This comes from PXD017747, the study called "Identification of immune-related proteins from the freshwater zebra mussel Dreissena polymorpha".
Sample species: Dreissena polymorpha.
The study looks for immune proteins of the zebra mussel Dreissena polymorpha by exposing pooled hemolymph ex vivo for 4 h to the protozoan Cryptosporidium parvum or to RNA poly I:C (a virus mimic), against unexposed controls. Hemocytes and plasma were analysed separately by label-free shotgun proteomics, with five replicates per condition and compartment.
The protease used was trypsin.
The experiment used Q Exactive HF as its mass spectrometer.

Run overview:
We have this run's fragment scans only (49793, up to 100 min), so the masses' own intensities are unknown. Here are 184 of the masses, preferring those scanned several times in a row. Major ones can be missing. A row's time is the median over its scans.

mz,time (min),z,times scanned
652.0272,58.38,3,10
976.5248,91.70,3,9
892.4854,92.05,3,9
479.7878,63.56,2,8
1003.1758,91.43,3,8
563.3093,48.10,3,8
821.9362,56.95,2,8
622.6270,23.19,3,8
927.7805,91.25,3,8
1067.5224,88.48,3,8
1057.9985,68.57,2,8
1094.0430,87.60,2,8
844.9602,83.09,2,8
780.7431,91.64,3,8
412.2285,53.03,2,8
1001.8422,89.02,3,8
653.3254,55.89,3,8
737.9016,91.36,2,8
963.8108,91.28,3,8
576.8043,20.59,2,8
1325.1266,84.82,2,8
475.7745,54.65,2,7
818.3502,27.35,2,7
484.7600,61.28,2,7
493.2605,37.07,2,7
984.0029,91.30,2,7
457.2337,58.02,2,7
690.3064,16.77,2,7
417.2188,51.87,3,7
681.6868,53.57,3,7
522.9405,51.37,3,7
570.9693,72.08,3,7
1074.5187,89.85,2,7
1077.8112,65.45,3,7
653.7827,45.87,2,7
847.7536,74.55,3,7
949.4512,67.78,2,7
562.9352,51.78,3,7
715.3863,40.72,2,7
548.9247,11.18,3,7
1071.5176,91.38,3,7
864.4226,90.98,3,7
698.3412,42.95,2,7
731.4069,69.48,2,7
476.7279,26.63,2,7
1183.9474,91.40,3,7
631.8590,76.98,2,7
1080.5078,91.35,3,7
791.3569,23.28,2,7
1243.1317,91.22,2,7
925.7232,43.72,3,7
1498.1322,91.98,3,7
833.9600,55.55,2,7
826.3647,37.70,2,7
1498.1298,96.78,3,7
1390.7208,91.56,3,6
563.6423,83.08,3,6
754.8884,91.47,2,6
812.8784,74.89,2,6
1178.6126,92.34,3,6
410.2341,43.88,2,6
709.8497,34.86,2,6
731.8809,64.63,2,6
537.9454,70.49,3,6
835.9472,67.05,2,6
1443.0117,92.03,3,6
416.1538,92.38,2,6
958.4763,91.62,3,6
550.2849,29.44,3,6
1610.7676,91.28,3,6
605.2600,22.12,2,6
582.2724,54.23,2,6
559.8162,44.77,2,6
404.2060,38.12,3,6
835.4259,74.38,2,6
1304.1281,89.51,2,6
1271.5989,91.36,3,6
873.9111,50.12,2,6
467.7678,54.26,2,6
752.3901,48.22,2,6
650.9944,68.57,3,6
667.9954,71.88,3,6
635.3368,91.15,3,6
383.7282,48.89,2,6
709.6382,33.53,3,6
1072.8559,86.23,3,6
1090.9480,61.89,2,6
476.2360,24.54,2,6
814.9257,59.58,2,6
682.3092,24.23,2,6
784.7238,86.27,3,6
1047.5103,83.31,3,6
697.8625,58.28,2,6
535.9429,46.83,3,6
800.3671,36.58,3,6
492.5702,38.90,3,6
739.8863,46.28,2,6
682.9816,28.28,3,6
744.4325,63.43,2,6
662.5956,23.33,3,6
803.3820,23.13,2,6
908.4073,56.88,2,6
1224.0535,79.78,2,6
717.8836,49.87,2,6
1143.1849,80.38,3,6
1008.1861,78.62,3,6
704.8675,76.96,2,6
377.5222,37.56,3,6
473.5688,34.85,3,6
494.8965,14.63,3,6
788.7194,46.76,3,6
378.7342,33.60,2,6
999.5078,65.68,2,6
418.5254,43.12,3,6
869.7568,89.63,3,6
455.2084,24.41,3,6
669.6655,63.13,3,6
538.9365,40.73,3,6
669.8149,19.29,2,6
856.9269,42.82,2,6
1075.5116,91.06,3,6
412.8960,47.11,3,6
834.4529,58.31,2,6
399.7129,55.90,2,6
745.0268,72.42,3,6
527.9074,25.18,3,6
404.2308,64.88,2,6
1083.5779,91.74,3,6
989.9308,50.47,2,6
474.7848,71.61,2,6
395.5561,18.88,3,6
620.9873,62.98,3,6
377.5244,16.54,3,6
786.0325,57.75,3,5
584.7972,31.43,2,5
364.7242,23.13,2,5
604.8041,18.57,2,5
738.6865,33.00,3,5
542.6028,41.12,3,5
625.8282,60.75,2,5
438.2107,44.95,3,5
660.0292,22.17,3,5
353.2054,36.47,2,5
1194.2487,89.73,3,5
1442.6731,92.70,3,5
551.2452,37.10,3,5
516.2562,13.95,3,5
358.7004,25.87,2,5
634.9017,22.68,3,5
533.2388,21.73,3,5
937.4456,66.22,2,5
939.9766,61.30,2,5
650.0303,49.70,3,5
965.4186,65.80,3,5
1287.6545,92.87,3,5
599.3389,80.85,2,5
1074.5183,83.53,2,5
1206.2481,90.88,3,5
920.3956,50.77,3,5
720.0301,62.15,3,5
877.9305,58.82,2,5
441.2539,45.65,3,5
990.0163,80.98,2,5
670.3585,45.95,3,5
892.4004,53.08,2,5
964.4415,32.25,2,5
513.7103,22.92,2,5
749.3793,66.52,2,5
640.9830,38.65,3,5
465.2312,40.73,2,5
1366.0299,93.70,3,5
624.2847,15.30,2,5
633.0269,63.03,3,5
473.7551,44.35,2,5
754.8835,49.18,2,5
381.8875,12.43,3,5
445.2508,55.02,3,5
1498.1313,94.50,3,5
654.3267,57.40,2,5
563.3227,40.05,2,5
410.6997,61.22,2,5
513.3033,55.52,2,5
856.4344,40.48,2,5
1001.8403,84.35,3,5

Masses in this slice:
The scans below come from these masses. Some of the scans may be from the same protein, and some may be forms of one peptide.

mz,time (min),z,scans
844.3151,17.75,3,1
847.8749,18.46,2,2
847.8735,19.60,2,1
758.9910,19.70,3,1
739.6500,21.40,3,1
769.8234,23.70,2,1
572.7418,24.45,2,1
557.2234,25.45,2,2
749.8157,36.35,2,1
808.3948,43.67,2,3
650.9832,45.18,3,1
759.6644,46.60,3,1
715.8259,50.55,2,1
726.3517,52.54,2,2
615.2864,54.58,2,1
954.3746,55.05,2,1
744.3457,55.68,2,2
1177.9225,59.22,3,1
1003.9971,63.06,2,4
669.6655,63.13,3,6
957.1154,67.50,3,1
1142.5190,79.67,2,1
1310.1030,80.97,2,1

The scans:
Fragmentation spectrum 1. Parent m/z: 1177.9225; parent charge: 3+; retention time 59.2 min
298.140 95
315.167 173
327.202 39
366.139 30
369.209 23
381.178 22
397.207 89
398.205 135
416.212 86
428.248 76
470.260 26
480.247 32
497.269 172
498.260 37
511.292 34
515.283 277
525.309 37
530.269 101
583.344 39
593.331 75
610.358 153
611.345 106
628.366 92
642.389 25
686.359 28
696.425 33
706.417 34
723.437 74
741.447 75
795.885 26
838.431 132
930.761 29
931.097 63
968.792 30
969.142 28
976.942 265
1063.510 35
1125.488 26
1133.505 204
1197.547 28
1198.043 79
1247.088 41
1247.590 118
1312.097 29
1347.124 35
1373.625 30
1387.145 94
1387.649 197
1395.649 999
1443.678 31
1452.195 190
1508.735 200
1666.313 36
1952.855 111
Match: TVTNVLLPAEVKPTDTC[Carbamidomethyl]TPC[Carbamidomethyl]YVAGQERPGNSR with an M+1 precursor
Match confidence: 90%
Protein: Uncharacterized protein (DPMN_031324, A0A9D4RH80)
Annotation: 298.14 [internal PAE] | 315.17 [internal VTN] | 327.20 [internal NVL] | 397.21 [internal PAEV] | 398.21 [b4-18] | 416.21 [b4] | 428.25 [internal TNVL] | 497.27 [b5-18] | 498.26 [b5-17] | 515.28 [b5] | 530.27 [y5] | 610.36 [b6-18] | 611.35 [b6-17] | 628.37 [b6] | 686.36 [y6] | 723.44 [b7-18] | 741.45 [b7] | 795.89 [y14^2] | 976.94 [y17^2] | 1133.51 [y20^2] | 1197.55 [y21^2] | 1198.04 [y21^2 M+1] | 1247.09 [y22^2] | 1247.59 [y22^2 M+1] | 1347.12 [y24^2] | 1387.15 [y25-17^2] | 1387.65 [y25-17^2 M+1] | 1395.65 [y25^2] | 1443.68 [y26-17^2] | 1452.20 [y26^2] | 1508.74 [y27^2] | 1952.86 [y17]

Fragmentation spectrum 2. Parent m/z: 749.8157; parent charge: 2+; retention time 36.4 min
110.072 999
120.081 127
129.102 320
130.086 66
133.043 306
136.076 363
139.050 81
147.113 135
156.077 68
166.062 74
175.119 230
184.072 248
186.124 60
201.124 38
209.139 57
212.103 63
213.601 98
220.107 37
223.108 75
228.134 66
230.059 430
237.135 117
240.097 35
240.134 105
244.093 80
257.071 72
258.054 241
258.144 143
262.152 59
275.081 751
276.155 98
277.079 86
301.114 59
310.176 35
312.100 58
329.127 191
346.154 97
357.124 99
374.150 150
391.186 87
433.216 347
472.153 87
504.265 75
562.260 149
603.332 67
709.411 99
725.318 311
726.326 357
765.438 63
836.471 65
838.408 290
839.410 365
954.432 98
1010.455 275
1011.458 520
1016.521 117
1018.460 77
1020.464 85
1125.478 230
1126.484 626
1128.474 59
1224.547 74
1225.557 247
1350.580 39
Match: C[Carbamidomethyl]NVDGDIYEGNSR
Match confidence: 99%
Protein: Uncharacterized protein (DPMN_031324, A0A9D4RH80)
Annotation: 133.04 [a1] | 136.08 [Y immonium] | 175.12 [y1] | 257.07 [b2-18] | 258.05 [b2-17] | 262.15 [y2] | 275.08 [b2] | 301.11 [internal EGN] | 346.15 [a3] | 357.12 [b3-17] | 374.15 [b3] | 433.22 [y4] | 472.15 [b4-17] | 562.26 [y5] | 725.32 [y6] | 838.41 [y7] | 1010.46 [y9] | 1125.48 [y10] | 1224.55 [y11]

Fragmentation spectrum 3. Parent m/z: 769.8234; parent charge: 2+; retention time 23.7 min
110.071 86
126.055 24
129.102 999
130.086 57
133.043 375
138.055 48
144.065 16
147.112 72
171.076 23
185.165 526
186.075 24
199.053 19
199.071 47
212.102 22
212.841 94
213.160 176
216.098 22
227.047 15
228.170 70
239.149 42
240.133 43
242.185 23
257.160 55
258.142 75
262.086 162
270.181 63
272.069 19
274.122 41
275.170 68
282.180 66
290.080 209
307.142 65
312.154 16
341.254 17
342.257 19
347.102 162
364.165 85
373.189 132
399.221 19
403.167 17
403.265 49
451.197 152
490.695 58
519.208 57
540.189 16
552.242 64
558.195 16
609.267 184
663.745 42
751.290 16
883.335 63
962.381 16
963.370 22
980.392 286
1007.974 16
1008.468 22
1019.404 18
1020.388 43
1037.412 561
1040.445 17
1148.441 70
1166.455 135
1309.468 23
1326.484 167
Match: VIC[Carbamidomethyl]EGPNC[Carbamidomethyl]GTSGC[Carbamidomethyl]K
Match confidence: 99%
Protein: Uncharacterized protein (DPMN_031324, A0A9D4RH80)
Annotation: 129.10 [y1-18] | 130.09 [y1-17] | 133.04 [C(cam) immonium] | 147.11 [y1] | 185.17 [a2] | 212.10 [internal PN] | 213.16 [b2] | 262.09 [internal C[Carbamidomethyl]E-28] | 272.07 [internal C[Carbamidomethyl]E-18] | 274.12 [internal IC[Carbamidomethyl]] | 290.08 [internal C[Carbamidomethyl]E] | 307.14 [y2] | 347.10 [internal C[Carbamidomethyl]EG] | 364.17 [y3] | 373.19 [b3] | 403.17 [internal IC[Carbamidomethyl]E] | 451.20 [y4] | 490.70 [y9^2] | 519.21 [y10^2] | 552.24 [y5] | 609.27 [y6] | 663.75 [y12^2] | 751.29 [y7-18] | 883.34 [y8] | 962.38 [y9-18] | 963.37 [y9-17] | 980.39 [y9] | 1019.40 [y10-18] | 1020.39 [y10-17] | 1037.41 [y10] | 1148.44 [y11-18] | 1166.46 [y11] | 1309.47 [y12-17] | 1326.48 [y12]

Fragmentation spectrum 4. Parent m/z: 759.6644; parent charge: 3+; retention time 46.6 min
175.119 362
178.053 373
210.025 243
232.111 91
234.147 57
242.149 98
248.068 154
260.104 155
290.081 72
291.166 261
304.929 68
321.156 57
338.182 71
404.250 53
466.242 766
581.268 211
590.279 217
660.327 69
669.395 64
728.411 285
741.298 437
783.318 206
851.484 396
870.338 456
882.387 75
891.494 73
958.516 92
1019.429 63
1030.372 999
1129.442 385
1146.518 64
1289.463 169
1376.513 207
Match: LQKEGLTMSC[Carbamidomethyl]VC[Carbamidomethyl]EC[Carbamidomethyl]DGAYR
Match confidence: 99%
Protein: Uncharacterized protein (DPMN_031324, A0A9D4RH80)
Annotation: 175.12 [y1] | 232.11 [internal C[Carbamidomethyl]V-28] | 242.15 [b2] | 248.07 [internal SC[Carbamidomethyl]] | 260.10 [internal C[Carbamidomethyl]V] | 290.08 [internal C[Carbamidomethyl]E] | 321.16 [y2-17] | 338.18 [y2] | 466.24 [y4] | 581.27 [y5] | 669.40 [b6] | 741.30 [y6] | 870.34 [y7] | 1030.37 [y8] | 1129.44 [y9] | 1289.46 [y10] | 1376.51 [y11]

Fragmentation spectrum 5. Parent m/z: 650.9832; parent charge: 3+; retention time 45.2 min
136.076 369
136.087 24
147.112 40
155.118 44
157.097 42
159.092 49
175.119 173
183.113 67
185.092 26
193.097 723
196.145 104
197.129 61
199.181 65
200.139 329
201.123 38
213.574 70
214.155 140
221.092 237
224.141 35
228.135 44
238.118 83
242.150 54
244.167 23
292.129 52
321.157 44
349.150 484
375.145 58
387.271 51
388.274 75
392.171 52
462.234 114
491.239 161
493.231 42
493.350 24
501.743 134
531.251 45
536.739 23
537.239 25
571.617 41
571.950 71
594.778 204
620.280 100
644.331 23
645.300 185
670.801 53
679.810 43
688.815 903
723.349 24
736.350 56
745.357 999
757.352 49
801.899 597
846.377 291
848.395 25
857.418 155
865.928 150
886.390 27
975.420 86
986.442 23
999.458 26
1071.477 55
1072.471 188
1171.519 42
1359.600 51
Match: GYQIISTGERPEEVGC[Carbamidomethyl]R
Match confidence: 99%
Protein: Uncharacterized protein (DPMN_031324, A0A9D4RH80)
Annotation: 136.08 [Y immonium] | 157.10 [internal VG] | 175.12 [y1] | 183.11 [internal IS-18] | 193.10 [a2] | 201.12 [internal IS] | 214.16 [internal QI-28] | 221.09 [b2] | 242.15 [internal QI] | 292.13 [internal YQ] | 321.16 [a3] | 349.15 [b3] | 375.15 [y3-17] | 392.17 [y3] | 462.23 [b4] | 491.24 [y4] | 493.23 [y8-17^2] | 501.74 [y8^2] | 594.78 [y10^2] | 620.28 [y5] | 645.30 [y11^2] | 679.81 [y12-18^2] | 688.82 [y12^2] | 736.35 [y13-18^2] | 745.36 [y13^2] | 801.90 [y14^2] | 846.38 [y7] | 857.42 [y15-17^2] | 865.93 [y15^2] | 1171.52 [y10-17] | 1359.60 [y12-17]

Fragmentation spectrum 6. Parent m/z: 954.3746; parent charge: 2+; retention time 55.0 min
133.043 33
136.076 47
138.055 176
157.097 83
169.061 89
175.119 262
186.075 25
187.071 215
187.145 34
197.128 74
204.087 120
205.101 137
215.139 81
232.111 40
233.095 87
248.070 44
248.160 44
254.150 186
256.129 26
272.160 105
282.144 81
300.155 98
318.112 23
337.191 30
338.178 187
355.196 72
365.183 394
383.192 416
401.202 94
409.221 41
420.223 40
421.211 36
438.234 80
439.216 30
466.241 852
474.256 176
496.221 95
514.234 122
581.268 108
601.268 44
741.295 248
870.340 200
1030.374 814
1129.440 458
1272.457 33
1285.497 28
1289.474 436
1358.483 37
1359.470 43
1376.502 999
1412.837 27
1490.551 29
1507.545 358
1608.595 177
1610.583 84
Relative to scan 4, the neutral mass is about 369.24 Da lighter. Recurring here: that scan's y4, y5, y6, y7, y8, y9, y10 and y11. Shifted by that mass: scan 4's b6 to 300.16 (b3 here).
Match: EGLTMSC[Carbamidomethyl]VC[Carbamidomethyl]EC[Carbamidomethyl]DGAYR
Match confidence: 99%
Protein: Uncharacterized protein (DPMN_031324, A0A9D4RH80)
Annotation: 133.04 [C(cam) immonium] | 136.08 [Y immonium] | 169.06 [b2-18] | 175.12 [y1] | 187.07 [b2] | 187.15 [internal LT-28] | 197.13 [internal LT-18] | 205.10 [internal TM-28] | 215.14 [internal LT] | 233.10 [internal TM] | 248.07 [internal SC[Carbamidomethyl]] | 272.16 [a3] | 282.14 [b3-18] | 300.16 [b3] | 338.18 [y2] | 383.19 [b4-18] | 401.20 [b4] | 409.22 [y3] | 466.24 [y4] | 514.23 [b5-18] | 581.27 [y5] | 601.27 [b6-18] | 741.30 [y6] | 870.34 [y7] | 1030.37 [y8] | 1129.44 [y9] | 1289.47 [y10] | 1358.48 [y11-18] | 1359.47 [y11-17] | 1376.50 [y11] | 1507.55 [y12] | 1608.60 [y13]

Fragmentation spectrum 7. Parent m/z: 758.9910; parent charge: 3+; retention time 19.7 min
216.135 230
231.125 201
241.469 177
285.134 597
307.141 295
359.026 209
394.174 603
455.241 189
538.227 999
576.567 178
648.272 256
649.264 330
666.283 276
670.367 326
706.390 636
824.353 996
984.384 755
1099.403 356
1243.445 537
Match: SKHFAVTC[Carbamidomethyl]TGSDC[Carbamidomethyl]GTQGSSC[Carbamidomethyl]K
Match confidence: 99%
Protein: Uncharacterized protein (DPMN_031324, A0A9D4RH80)
Annotation: 216.14 [b2] | 285.13 [internal HF] | 307.14 [y2] | 394.17 [y3] | 455.24 [internal HFAV] | 538.23 [y5] | 648.27 [y6-18] | 649.26 [y6-17] | 666.28 [y6] | 670.37 [b6] | 824.35 [y8] | 984.38 [y9] | 1099.40 [y10] | 1243.45 [y12]

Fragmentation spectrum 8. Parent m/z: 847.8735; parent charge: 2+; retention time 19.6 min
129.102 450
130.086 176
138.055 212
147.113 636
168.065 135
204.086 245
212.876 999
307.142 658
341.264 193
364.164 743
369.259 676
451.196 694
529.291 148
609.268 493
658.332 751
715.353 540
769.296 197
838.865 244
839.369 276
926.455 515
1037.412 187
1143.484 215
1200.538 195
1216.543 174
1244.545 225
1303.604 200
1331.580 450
Against scan 3, this peptide measures about 156.10 Da heavier. Recurring here: scan 3's y1, y2, y3, y4, y6 and y10. Moved by the same mass: scan 3's b2 to 369.26 (b3 here), b3 to 529.29 (b4 here).
Match: RVIC[Carbamidomethyl]EGPNC[Carbamidomethyl]GTSGC[Carbamidomethyl]K
Match confidence: 99%
Protein: Uncharacterized protein (DPMN_031324, A0A9D4RH80)
Annotation: 129.10 [y1-18] | 130.09 [y1-17] | 147.11 [y1] | 307.14 [y2] | 341.26 [a3] | 364.16 [y3] | 369.26 [b3] | 451.20 [y4] | 529.29 [b4] | 609.27 [y6] | 658.33 [b5] | 715.35 [b6] | 769.30 [y7] | 838.87 [precursor-18^2] | 839.37 [precursor-18^2 M+1] | 926.46 [b8] | 1037.41 [y10] | 1244.55 [b11] | 1331.58 [b12]

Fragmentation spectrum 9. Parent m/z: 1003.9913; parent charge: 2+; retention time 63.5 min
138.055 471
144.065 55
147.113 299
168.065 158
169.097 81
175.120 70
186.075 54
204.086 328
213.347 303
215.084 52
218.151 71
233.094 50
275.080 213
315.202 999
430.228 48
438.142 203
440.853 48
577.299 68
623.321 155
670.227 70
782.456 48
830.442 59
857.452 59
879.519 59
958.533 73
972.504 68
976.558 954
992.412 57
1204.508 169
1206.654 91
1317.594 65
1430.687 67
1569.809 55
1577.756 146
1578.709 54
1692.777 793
Match: MTVQTC[Carbamidomethyl]DRPDLIFDPAK
Match confidence: 99%
Protein: Uncharacterized protein (DPMN_031324, A0A9D4RH80)
Annotation: 147.11 [y1] | 169.10 [internal PA] | 215.08 [b2-18] | 218.15 [y2] | 233.09 [b2] | 315.20 [y3] | 430.23 [y4] | 577.30 [y5] | 992.41 [b8] | 1204.51 [b10] | 1317.59 [b11] | 1430.69 [b12] | 1577.76 [b13] | 1692.78 [b14]

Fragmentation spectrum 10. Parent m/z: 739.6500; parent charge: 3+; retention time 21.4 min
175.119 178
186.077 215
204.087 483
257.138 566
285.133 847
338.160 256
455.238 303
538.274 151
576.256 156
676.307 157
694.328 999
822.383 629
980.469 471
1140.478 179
Match: HFAVTC[Carbamidomethyl]TGSDC[Carbamidomethyl]GTQGSSC[Carbamidomethyl]KR with an M+1 precursor
Match confidence: 90%
Protein: Uncharacterized protein (DPMN_031324, A0A9D4RH80)
Annotation: 175.12 [y1] | 257.14 [a2] | 285.13 [b2] | 338.16 [b3-18] | 455.24 [b4] | 538.27 [b5-18] | 676.31 [y6-18] | 694.33 [y6] | 822.38 [y7] | 980.47 [y9] | 1140.48 [y10]

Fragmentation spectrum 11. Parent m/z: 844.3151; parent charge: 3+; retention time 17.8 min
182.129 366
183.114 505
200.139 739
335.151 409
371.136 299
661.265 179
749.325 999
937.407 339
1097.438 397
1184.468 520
Match: QVC[Carbamidomethyl]SC[Carbamidomethyl]NC[Carbamidomethyl]NGEHSC[Carbamidomethyl]STPTSEC[Carbamidomethyl]R with an M+1 precursor
Match confidence: 80%
Other contenders: QVC[Carbamidomethyl]SC[Carbamidomethyl]NC[Carbamidomethyl]N[Deamidated]GEHSC[Carbamidomethyl]STPTSEC[Carbamidomethyl]R 5%
The 1 Da shift has two readings: isotope or deamidation.
Protein: Uncharacterized protein (DPMN_031324, A0A9D4RH80)
Annotation for the leading candidate: 200.14 [a2] | 335.15 [y2] | 371.14 [b3-17] | 661.27 [y11^2] | 749.33 [y6] | 937.41 [y8] | 1097.44 [y9] | 1184.47 [y10]

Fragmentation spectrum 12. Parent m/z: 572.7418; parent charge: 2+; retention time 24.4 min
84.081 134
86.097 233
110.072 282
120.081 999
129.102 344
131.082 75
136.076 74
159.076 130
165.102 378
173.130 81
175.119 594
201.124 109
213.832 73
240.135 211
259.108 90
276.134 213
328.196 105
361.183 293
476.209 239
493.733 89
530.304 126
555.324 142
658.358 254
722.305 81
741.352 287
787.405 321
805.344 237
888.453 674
Match: FQM[Oxidation]M[Oxidation]VDGER
Match confidence: 99%
Protein: Uncharacterized protein (DPMN_031324, A0A9D4RH80)
Annotation: 120.08 [F immonium] | 175.12 [y1] | 259.11 [b2-17] | 276.13 [b2] | 361.18 [y3] | 476.21 [y4] | 722.31 [y6]

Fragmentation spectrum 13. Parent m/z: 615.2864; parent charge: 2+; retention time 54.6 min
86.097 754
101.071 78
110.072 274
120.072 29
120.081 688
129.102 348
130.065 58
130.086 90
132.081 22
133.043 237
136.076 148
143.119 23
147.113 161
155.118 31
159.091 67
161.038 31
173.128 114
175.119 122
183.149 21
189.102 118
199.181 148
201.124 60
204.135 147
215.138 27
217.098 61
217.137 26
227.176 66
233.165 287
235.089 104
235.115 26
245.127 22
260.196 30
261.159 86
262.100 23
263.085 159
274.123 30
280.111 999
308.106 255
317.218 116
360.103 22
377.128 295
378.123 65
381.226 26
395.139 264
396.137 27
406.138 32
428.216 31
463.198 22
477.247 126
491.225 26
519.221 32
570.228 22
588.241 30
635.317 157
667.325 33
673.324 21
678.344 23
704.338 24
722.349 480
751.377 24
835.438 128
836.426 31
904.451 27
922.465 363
Match: C[Carbamidomethyl]FSISGTC[Carbamidomethyl]LGK
Match confidence: 99%
Protein: Uncharacterized protein (DPMN_031324, A0A9D4RH80)
Annotation: 86.10 [L/I immonium] | 120.08 [F immonium] | 129.10 [y1-18] | 130.09 [y1-17] | 133.04 [a1] | 147.11 [y1] | 173.13 [internal SI-28] | 201.12 [internal SI] | 204.14 [y2] | 274.12 [internal C[Carbamidomethyl]L] | 280.11 [a2] | 308.11 [b2] | 317.22 [y3] | 377.13 [b3-18] | 395.14 [b3] | 406.14 [internal SGTC[Carbamidomethyl]] | 477.25 [y4] | 635.32 [y6] | 704.34 [y7-18] | 722.35 [y7] | 835.44 [y8] | 904.45 [y9-18] | 922.47 [y9]

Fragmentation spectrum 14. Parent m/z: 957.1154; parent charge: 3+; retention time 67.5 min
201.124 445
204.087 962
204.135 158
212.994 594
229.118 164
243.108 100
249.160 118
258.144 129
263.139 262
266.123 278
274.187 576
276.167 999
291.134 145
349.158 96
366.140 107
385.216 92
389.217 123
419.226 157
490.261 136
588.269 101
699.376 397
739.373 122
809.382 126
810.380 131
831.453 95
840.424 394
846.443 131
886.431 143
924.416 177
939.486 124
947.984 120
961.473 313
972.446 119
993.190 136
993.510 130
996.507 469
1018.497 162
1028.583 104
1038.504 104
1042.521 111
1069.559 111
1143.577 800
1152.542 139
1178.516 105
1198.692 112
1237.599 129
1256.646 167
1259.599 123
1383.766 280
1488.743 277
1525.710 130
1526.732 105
Match: RIDNTVFDGC[Carbamidomethyl]STC[Carbamidomethyl]SIFGVTYKGDTR
Match confidence: 99%
Protein: Uncharacterized protein (DPMN_031324, A0A9D4RH80)
Annotation: 258.14 [internal GVT] | 276.17 [y2] | 385.22 [b3] | 699.38 [b6] | 739.37 [y6] | 840.42 [y7] | 846.44 [b7] | 939.49 [y8] | 961.47 [b8] | 996.51 [y9] | 1018.50 [b9] | 1143.58 [y10] | 1178.52 [b10] | 1256.65 [y11]

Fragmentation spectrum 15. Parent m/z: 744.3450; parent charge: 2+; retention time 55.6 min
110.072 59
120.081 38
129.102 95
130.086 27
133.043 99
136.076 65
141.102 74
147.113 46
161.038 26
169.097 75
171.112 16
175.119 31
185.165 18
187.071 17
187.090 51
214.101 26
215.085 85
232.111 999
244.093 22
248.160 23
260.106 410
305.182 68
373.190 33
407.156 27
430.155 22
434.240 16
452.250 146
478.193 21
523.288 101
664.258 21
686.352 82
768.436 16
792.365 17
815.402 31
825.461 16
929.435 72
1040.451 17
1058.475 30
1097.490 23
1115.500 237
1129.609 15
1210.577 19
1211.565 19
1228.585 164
Match: C[Carbamidomethyl]VIGENEYAFGTK
Match confidence: 99%
Protein: Uncharacterized protein (DPMN_031324, A0A9D4RH80)
Annotation: 120.08 [F immonium] | 129.10 [y1-18] | 130.09 [y1-17] | 133.04 [a1] | 136.08 [Y immonium] | 147.11 [y1] | 171.11 [internal IG] | 187.07 [internal GE] | 232.11 [a2] | 244.09 [internal EN] | 248.16 [y2] | 260.11 [b2] | 305.18 [y3] | 373.19 [b3] | 407.16 [internal NEY] | 430.16 [internal GENE] | 434.24 [y4-18] | 452.25 [y4] | 478.19 [internal NEYA] | 523.29 [y5] | 686.35 [y6] | 929.44 [y8] | 1058.48 [y9] | 1097.49 [y10-18] | 1115.50 [y10] | 1210.58 [y11-18] | 1211.57 [y11-17] | 1228.59 [y11]

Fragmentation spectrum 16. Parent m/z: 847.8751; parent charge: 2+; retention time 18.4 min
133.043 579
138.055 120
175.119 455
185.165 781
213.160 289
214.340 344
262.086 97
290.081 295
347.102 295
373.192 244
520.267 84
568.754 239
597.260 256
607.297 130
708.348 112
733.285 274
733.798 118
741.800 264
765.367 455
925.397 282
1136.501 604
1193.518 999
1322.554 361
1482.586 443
Compared with scan 3, this peptide measures about 156.10 Da heavier. Recurring here: that scan's b2 and b3. Shifted by that mass: that scan's y3 to 520.27 (y4 here), y4 to 607.30 (y5 here), y5 to 708.35 (y6 here), y6 to 765.37 (y7 here), y9 to 1136.50 (y10 here).
Match: VIC[Carbamidomethyl]EGPNC[Carbamidomethyl]GTSGC[Carbamidomethyl]KR
Match confidence: 99%
Protein: Uncharacterized protein (DPMN_031324, A0A9D4RH80)
Annotation: 133.04 [C(cam) immonium] | 175.12 [y1] | 185.17 [a2] | 213.16 [b2] | 262.09 [internal C[Carbamidomethyl]E-28] | 290.08 [internal C[Carbamidomethyl]E] | 347.10 [internal C[Carbamidomethyl]EG] | 373.19 [b3] | 520.27 [y4] | 568.75 [y10^2] | 597.26 [y11^2] | 607.30 [y5] | 708.35 [y6] | 733.29 [y13-17^2] | 741.80 [y13^2] | 765.37 [y7] | 925.40 [y8] | 1136.50 [y10] | 1193.52 [y11] | 1322.55 [y12] | 1482.59 [y13]

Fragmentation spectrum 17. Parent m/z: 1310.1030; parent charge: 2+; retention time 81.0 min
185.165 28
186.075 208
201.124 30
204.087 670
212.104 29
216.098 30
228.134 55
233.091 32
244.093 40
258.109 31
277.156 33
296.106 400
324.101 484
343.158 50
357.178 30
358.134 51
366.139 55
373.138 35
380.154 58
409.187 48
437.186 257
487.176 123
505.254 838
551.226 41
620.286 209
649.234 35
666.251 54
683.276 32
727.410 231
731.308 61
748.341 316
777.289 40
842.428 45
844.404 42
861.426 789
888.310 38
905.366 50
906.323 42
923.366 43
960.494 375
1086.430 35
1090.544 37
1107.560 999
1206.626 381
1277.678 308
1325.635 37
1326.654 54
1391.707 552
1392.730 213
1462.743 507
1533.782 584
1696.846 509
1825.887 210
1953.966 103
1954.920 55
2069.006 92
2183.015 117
Match: C[Carbamidomethyl]YINDQEYAANAVFVLQDGC[Carbamidomethyl]LR
Match confidence: 99%
Protein: Uncharacterized protein (DPMN_031324, A0A9D4RH80)
Annotation: 216.10 [internal DQ-28] | 228.13 [internal IN] | 244.09 [internal DQ] | 258.11 [internal QE] | 277.16 [internal YI] | 296.11 [a2] | 324.10 [b2] | 343.16 [internal IND] | 357.18 [internal LQD] | 358.13 [internal NDQ] | 373.14 [internal DQE] | 409.19 [a3] | 437.19 [b3] | 487.18 [internal NDQE] | 505.25 [y4] | 551.23 [b4] | 620.29 [y5] | 649.23 [b5-17] | 666.25 [b5] | 731.31 [y6-17] | 748.34 [y6] | 777.29 [b6-17] | 844.40 [y7-17] | 861.43 [y7] | 906.32 [b7-17] | 923.37 [b7] | 960.49 [y8] | 1086.43 [b8] | 1090.54 [y9-17] | 1107.56 [y9] | 1206.63 [y10] | 1277.68 [y11] | 1391.71 [y12] | 1462.74 [y13] | 1533.78 [y14] | 1696.85 [y15] | 1825.89 [y16] | 1953.97 [y17] | 2183.02 [y19]

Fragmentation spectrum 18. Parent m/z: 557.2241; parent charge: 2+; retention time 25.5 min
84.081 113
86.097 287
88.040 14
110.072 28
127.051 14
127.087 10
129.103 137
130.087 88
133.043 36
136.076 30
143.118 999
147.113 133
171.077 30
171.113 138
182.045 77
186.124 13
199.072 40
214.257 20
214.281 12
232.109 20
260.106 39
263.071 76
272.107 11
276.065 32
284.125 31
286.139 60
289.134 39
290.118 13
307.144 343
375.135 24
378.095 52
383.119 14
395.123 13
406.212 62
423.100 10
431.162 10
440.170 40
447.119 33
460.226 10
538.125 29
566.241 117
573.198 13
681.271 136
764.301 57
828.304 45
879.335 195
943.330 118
Match: GIDM[Oxidation]DC[Carbamidomethyl]VC[Carbamidomethyl]K
Match confidence: 99%
Protein: Uncharacterized protein (DPMN_031324, A0A9D4RH80)
Annotation: 84.08 [K-17 immonium] | 86.10 [L/I immonium] | 88.04 [D immonium] | 129.10 [y1-18] | 130.09 [y1-17] | 133.04 [C(cam) immonium] | 143.12 [a2] | 147.11 [y1] | 171.11 [b2] | 232.11 [internal C[Carbamidomethyl]V-28] | 260.11 [internal C[Carbamidomethyl]V] | 263.07 [internal DM[Oxidation]] | 276.07 [internal DC[Carbamidomethyl]] | 286.14 [b3] | 289.13 [y2-18] | 290.12 [y2-17] | 307.14 [y2] | 375.14 [internal DC[Carbamidomethyl]V] | 378.10 [internal DM[Oxidation]D] | 406.21 [y3] | 423.10 [internal M[Oxidation]DC[Carbamidomethyl]] | 538.13 [internal DM[Oxidation]DC[Carbamidomethyl]] | 566.24 [y4] | 681.27 [y5] | 764.30 [y6-64] | 828.30 [y6] | 879.34 [y7-64] | 943.33 [y7]

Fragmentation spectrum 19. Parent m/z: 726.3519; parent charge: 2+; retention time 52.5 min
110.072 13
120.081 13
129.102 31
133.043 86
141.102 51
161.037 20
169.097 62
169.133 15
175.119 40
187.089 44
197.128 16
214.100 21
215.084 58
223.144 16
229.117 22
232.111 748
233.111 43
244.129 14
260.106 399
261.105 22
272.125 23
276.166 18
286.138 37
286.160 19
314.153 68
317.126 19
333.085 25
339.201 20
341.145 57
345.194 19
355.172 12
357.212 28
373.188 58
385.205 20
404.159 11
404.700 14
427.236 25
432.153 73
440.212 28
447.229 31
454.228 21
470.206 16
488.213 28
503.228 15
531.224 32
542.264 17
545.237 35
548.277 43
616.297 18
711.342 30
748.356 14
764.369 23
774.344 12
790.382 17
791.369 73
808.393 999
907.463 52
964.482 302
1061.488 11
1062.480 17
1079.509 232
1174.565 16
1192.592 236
Match: C[Carbamidomethyl]VIDGVPYTGNTR
Match confidence: 99%
Protein: Uncharacterized protein (DPMN_031324, A0A9D4RH80)
Annotation: 133.04 [a1] | 169.13 [internal VP-28] | 175.12 [y1] | 197.13 [internal VP] | 229.12 [internal ID] | 232.11 [a2] | 260.11 [b2] | 272.13 [internal DGV] | 276.17 [y2] | 286.14 [internal IDG] | 345.19 [a3] | 373.19 [b3] | 385.21 [internal VIDG] | 404.70 [y7^2] | 447.23 [y4] | 470.21 [b4-18] | 488.21 [b4] | 545.24 [b5] | 548.28 [y5] | 711.34 [y6] | 790.38 [y7-18] | 791.37 [y7-17] | 808.39 [y7] | 907.46 [y8] | 964.48 [y9] | 1061.49 [y10-18] | 1062.48 [b10] | 1079.51 [y10] | 1192.59 [y11]

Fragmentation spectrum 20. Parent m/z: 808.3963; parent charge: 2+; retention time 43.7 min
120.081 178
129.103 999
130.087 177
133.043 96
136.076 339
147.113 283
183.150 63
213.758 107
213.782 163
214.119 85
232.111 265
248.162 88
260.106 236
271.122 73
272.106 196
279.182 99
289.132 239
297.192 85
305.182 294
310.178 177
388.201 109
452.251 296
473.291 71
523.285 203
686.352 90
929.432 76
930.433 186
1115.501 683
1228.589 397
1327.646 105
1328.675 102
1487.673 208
Relative to scan 15, this peptide measures about 128.10 Da heavier. Recurring here: that scan's y2, y3, y4, y5, y6, y8, y10 and y11. Shifted by that mass: scan 15's b2 to 388.20 (b3 here).
Match: KC[Carbamidomethyl]VIGENEYAFGTK
Match confidence: 99%
Protein: Uncharacterized protein (DPMN_031324, A0A9D4RH80)
Annotation: 120.08 [F immonium] | 129.10 [y1-18] | 130.09 [y1-17] | 133.04 [C(cam) immonium] | 136.08 [Y immonium] | 147.11 [y1] | 232.11 [internal C[Carbamidomethyl]V-28] | 248.16 [y2] | 260.11 [internal C[Carbamidomethyl]V] | 271.12 [b2-18] | 272.11 [b2-17] | 289.13 [b2] | 305.18 [y3] | 388.20 [b3] | 452.25 [y4] | 523.29 [y5] | 686.35 [y6] | 929.43 [y8] | 930.43 [b8] | 1115.50 [y10] | 1228.59 [y11] | 1327.65 [y12] | 1487.67 [y13]

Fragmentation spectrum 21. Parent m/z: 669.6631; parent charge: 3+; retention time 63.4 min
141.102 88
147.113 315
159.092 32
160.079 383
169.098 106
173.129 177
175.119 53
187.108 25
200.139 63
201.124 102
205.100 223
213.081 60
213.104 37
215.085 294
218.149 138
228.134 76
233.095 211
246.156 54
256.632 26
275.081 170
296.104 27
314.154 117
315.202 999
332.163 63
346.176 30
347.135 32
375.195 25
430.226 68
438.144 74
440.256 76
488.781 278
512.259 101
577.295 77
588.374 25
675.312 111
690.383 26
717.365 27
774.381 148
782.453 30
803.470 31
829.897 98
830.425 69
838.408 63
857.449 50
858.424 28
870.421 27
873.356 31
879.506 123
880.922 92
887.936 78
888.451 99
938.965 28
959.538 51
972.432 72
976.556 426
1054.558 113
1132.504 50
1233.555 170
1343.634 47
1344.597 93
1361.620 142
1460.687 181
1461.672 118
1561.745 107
The same neutral mass as scan 9, in a different charge state and at about the same time. The peaks in common include that scan's b2, y1, y2, y3, y4 and y5.
Match: MTVQTC[Carbamidomethyl]DRPDLIFDPAK
Match confidence: 99%
Protein: Uncharacterized protein (DPMN_031324, A0A9D4RH80)
Annotation: 141.10 [internal PA-28] | 147.11 [y1] | 169.10 [internal PA] | 200.14 [y2-18] | 201.12 [y2-17] | 205.10 [a2] | 215.09 [b2-18] | 218.15 [y2] | 228.13 [internal VQ] | 233.10 [b2] | 314.15 [b3-18] | 315.20 [y3] | 332.16 [b3] | 430.23 [y4] | 577.30 [y5] | 690.38 [y6] | 774.38 [y13^2] | 803.47 [y7] | 829.90 [y14-17^2] | 838.41 [y14^2] | 887.94 [y15^2]

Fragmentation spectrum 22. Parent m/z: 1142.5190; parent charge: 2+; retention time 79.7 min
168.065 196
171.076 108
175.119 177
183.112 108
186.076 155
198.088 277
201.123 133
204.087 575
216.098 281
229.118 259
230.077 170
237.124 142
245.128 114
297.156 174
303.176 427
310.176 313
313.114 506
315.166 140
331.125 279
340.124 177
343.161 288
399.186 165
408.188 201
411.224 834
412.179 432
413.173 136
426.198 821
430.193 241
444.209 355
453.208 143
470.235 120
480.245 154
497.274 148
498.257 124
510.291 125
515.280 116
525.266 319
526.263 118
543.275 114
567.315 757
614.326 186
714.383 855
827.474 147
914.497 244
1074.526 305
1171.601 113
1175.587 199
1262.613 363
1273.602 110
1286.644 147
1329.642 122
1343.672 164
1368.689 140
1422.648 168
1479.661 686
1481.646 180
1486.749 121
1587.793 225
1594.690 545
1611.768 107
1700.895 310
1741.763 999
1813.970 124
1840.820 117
Match: IDNTVFDGC[Carbamidomethyl]STC[Carbamidomethyl]SIFGVTYK
Match confidence: 99%
Protein: Uncharacterized protein (DPMN_031324, A0A9D4RH80)
Annotation: 198.09 [internal NT-18] | 201.12 [a2] | 216.10 [internal NT] | 229.12 [b2] | 230.08 [internal DN] | 310.18 [y2] | 313.11 [internal DNT-18] | 315.17 [a3] | 331.13 [internal DNT] | 343.16 [b3] | 411.22 [y3] | 426.20 [b4-18] | 430.19 [internal DNTV] | 444.21 [b4] | 510.29 [y4] | 515.28 [a5] | 525.27 [b5-18] | 543.28 [b5] | 567.32 [y5] | 714.38 [y6] | 827.47 [y7] | 914.50 [y8] | 1074.53 [y9] | 1175.59 [y10] | 1262.61 [y11] | 1422.65 [y12] | 1479.66 [y13] | 1594.69 [y14] | 1741.76 [y15] | 1840.82 [y16]

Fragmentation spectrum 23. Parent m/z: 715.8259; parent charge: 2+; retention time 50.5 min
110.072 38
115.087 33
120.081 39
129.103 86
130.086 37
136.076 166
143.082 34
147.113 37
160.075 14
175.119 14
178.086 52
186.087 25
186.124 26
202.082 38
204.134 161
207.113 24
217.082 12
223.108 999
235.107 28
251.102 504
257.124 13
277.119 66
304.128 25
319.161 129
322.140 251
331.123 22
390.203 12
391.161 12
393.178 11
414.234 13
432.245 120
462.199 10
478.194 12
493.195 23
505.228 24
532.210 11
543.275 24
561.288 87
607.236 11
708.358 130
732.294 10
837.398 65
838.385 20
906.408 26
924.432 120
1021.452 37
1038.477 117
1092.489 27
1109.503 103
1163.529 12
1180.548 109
Match: SYAANSEFELN[Deamidated]GK
Match confidence: 99%
Protein: Uncharacterized protein (DPMN_031324, A0A9D4RH80)
Annotation: 115.09 [internal AA-28] | 120.08 [F immonium] | 129.10 [y1-18] | 130.09 [y1-17] | 136.08 [Y immonium] | 143.08 [internal AA] | 147.11 [y1] | 186.09 [internal AN] | 186.12 [y2-18] | 202.08 [internal NS] | 204.13 [y2] | 207.11 [internal YA-28] | 217.08 [internal SE] | 223.11 [a2] | 235.11 [internal YA] | 251.10 [b2] | 257.12 [internal AAN] | 277.12 [internal EF] | 304.13 [b3-18] | 319.16 [y3] | 322.14 [b3] | 331.12 [internal NSE] | 390.20 [internal FEL] | 393.18 [b4] | 414.23 [y4-18] | 432.25 [y4] | 478.19 [internal NSEF] | 493.20 [internal SEFE] | 505.23 [internal FELN[Deamidated]] | 543.28 [y5-18] | 561.29 [y5] | 708.36 [y6] | 837.40 [y7] | 924.43 [y8] | 1021.45 [y9-17] | 1038.48 [y9] | 1092.49 [y10-17] | 1109.50 [y10] | 1163.53 [y11-17] | 1180.55 [y11]

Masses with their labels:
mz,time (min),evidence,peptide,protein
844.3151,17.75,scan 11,QVC[Carbamidomethyl]SC[Carbamidomethyl]NC[Carbamidomethyl]NGEHSC[Carbamidomethyl]STPTSEC[Carbamidomethyl]R with an M+1 precursor (uncertain),Uncharacterized protein (A0A9D4RH80)
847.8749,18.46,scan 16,VIC[Carbamidomethyl]EGPNC[Carbamidomethyl]GTSGC[Carbamidomethyl]KR,Uncharacterized protein (A0A9D4RH80)
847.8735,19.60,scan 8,RVIC[Carbamidomethyl]EGPNC[Carbamidomethyl]GTSGC[Carbamidomethyl]K,Uncharacterized protein (A0A9D4RH80)
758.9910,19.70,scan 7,SKHFAVTC[Carbamidomethyl]TGSDC[Carbamidomethyl]GTQGSSC[Carbamidomethyl]K,Uncharacterized protein (A0A9D4RH80)
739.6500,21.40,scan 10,HFAVTC[Carbamidomethyl]TGSDC[Carbamidomethyl]GTQGSSC[Carbamidomethyl]KR with an M+1 precursor,Uncharacterized protein (A0A9D4RH80)
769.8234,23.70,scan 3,VIC[Carbamidomethyl]EGPNC[Carbamidomethyl]GTSGC[Carbamidomethyl]K,Uncharacterized protein (A0A9D4RH80)
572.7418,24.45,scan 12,FQM[Oxidation]M[Oxidation]VDGER,Uncharacterized protein (A0A9D4RH80)
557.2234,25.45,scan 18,GIDM[Oxidation]DC[Carbamidomethyl]VC[Carbamidomethyl]K,Uncharacterized protein (A0A9D4RH80)
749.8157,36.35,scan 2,C[Carbamidomethyl]NVDGDIYEGNSR,Uncharacterized protein (A0A9D4RH80)
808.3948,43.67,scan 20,KC[Carbamidomethyl]VIGENEYAFGTK,Uncharacterized protein (A0A9D4RH80)
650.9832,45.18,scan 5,GYQIISTGERPEEVGC[Carbamidomethyl]R,Uncharacterized protein (A0A9D4RH80)
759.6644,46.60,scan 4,LQKEGLTMSC[Carbamidomethyl]VC[Carbamidomethyl]EC[Carbamidomethyl]DGAYR,Uncharacterized protein (A0A9D4RH80)
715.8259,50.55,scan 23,SYAANSEFELN[Deamidated]GK,Uncharacterized protein (A0A9D4RH80)
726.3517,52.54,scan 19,C[Carbamidomethyl]VIDGVPYTGNTR,Uncharacterized protein (A0A9D4RH80)
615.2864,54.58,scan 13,C[Carbamidomethyl]FSISGTC[Carbamidomethyl]LGK,Uncharacterized protein (A0A9D4RH80)
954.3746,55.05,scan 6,EGLTMSC[Carbamidomethyl]VC[Carbamidomethyl]EC[Carbamidomethyl]DGAYR,Uncharacterized protein (A0A9D4RH80)
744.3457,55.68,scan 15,C[Carbamidomethyl]VIGENEYAFGTK,Uncharacterized protein (A0A9D4RH80)
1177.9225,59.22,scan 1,TVTNVLLPAEVKPTDTC[Carbamidomethyl]TPC[Carbamidomethyl]YVAGQERPGNSR with an M+1 precursor,Uncharacterized protein (A0A9D4RH80)
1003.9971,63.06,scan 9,MTVQTC[Carbamidomethyl]DRPDLIFDPAK,Uncharacterized protein (A0A9D4RH80)
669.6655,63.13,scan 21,MTVQTC[Carbamidomethyl]DRPDLIFDPAK,Uncharacterized protein (A0A9D4RH80)
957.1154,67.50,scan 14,RIDNTVFDGC[Carbamidomethyl]STC[Carbamidomethyl]SIFGVTYKGDTR,Uncharacterized protein (A0A9D4RH80)
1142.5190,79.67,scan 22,IDNTVFDGC[Carbamidomethyl]STC[Carbamidomethyl]SIFGVTYK,Uncharacterized protein (A0A9D4RH80)
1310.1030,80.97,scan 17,C[Carbamidomethyl]YINDQEYAANAVFVLQDGC[Carbamidomethyl]LR,Uncharacterized protein (A0A9D4RH80)

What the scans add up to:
- Scans 1, 2, 3, 4, 5, 6, 7, 8, 9, 10, 11, 12, 13, 14, 15, 16, 17, 18, 19, 20, 21, 22 and 23: 22 peptides of Uncharacterized protein (DPMN_031324, A0A9D4RH80). These scans cover residues 2152-2160, 2171-2199, 2258-2287, 2303-2315, 2330-2364, 2388-2404, 2419-2448, 2488-2512, 2539-2570, 2663-2684, 2758-2774 and 2779-2792 of its 3067 residues.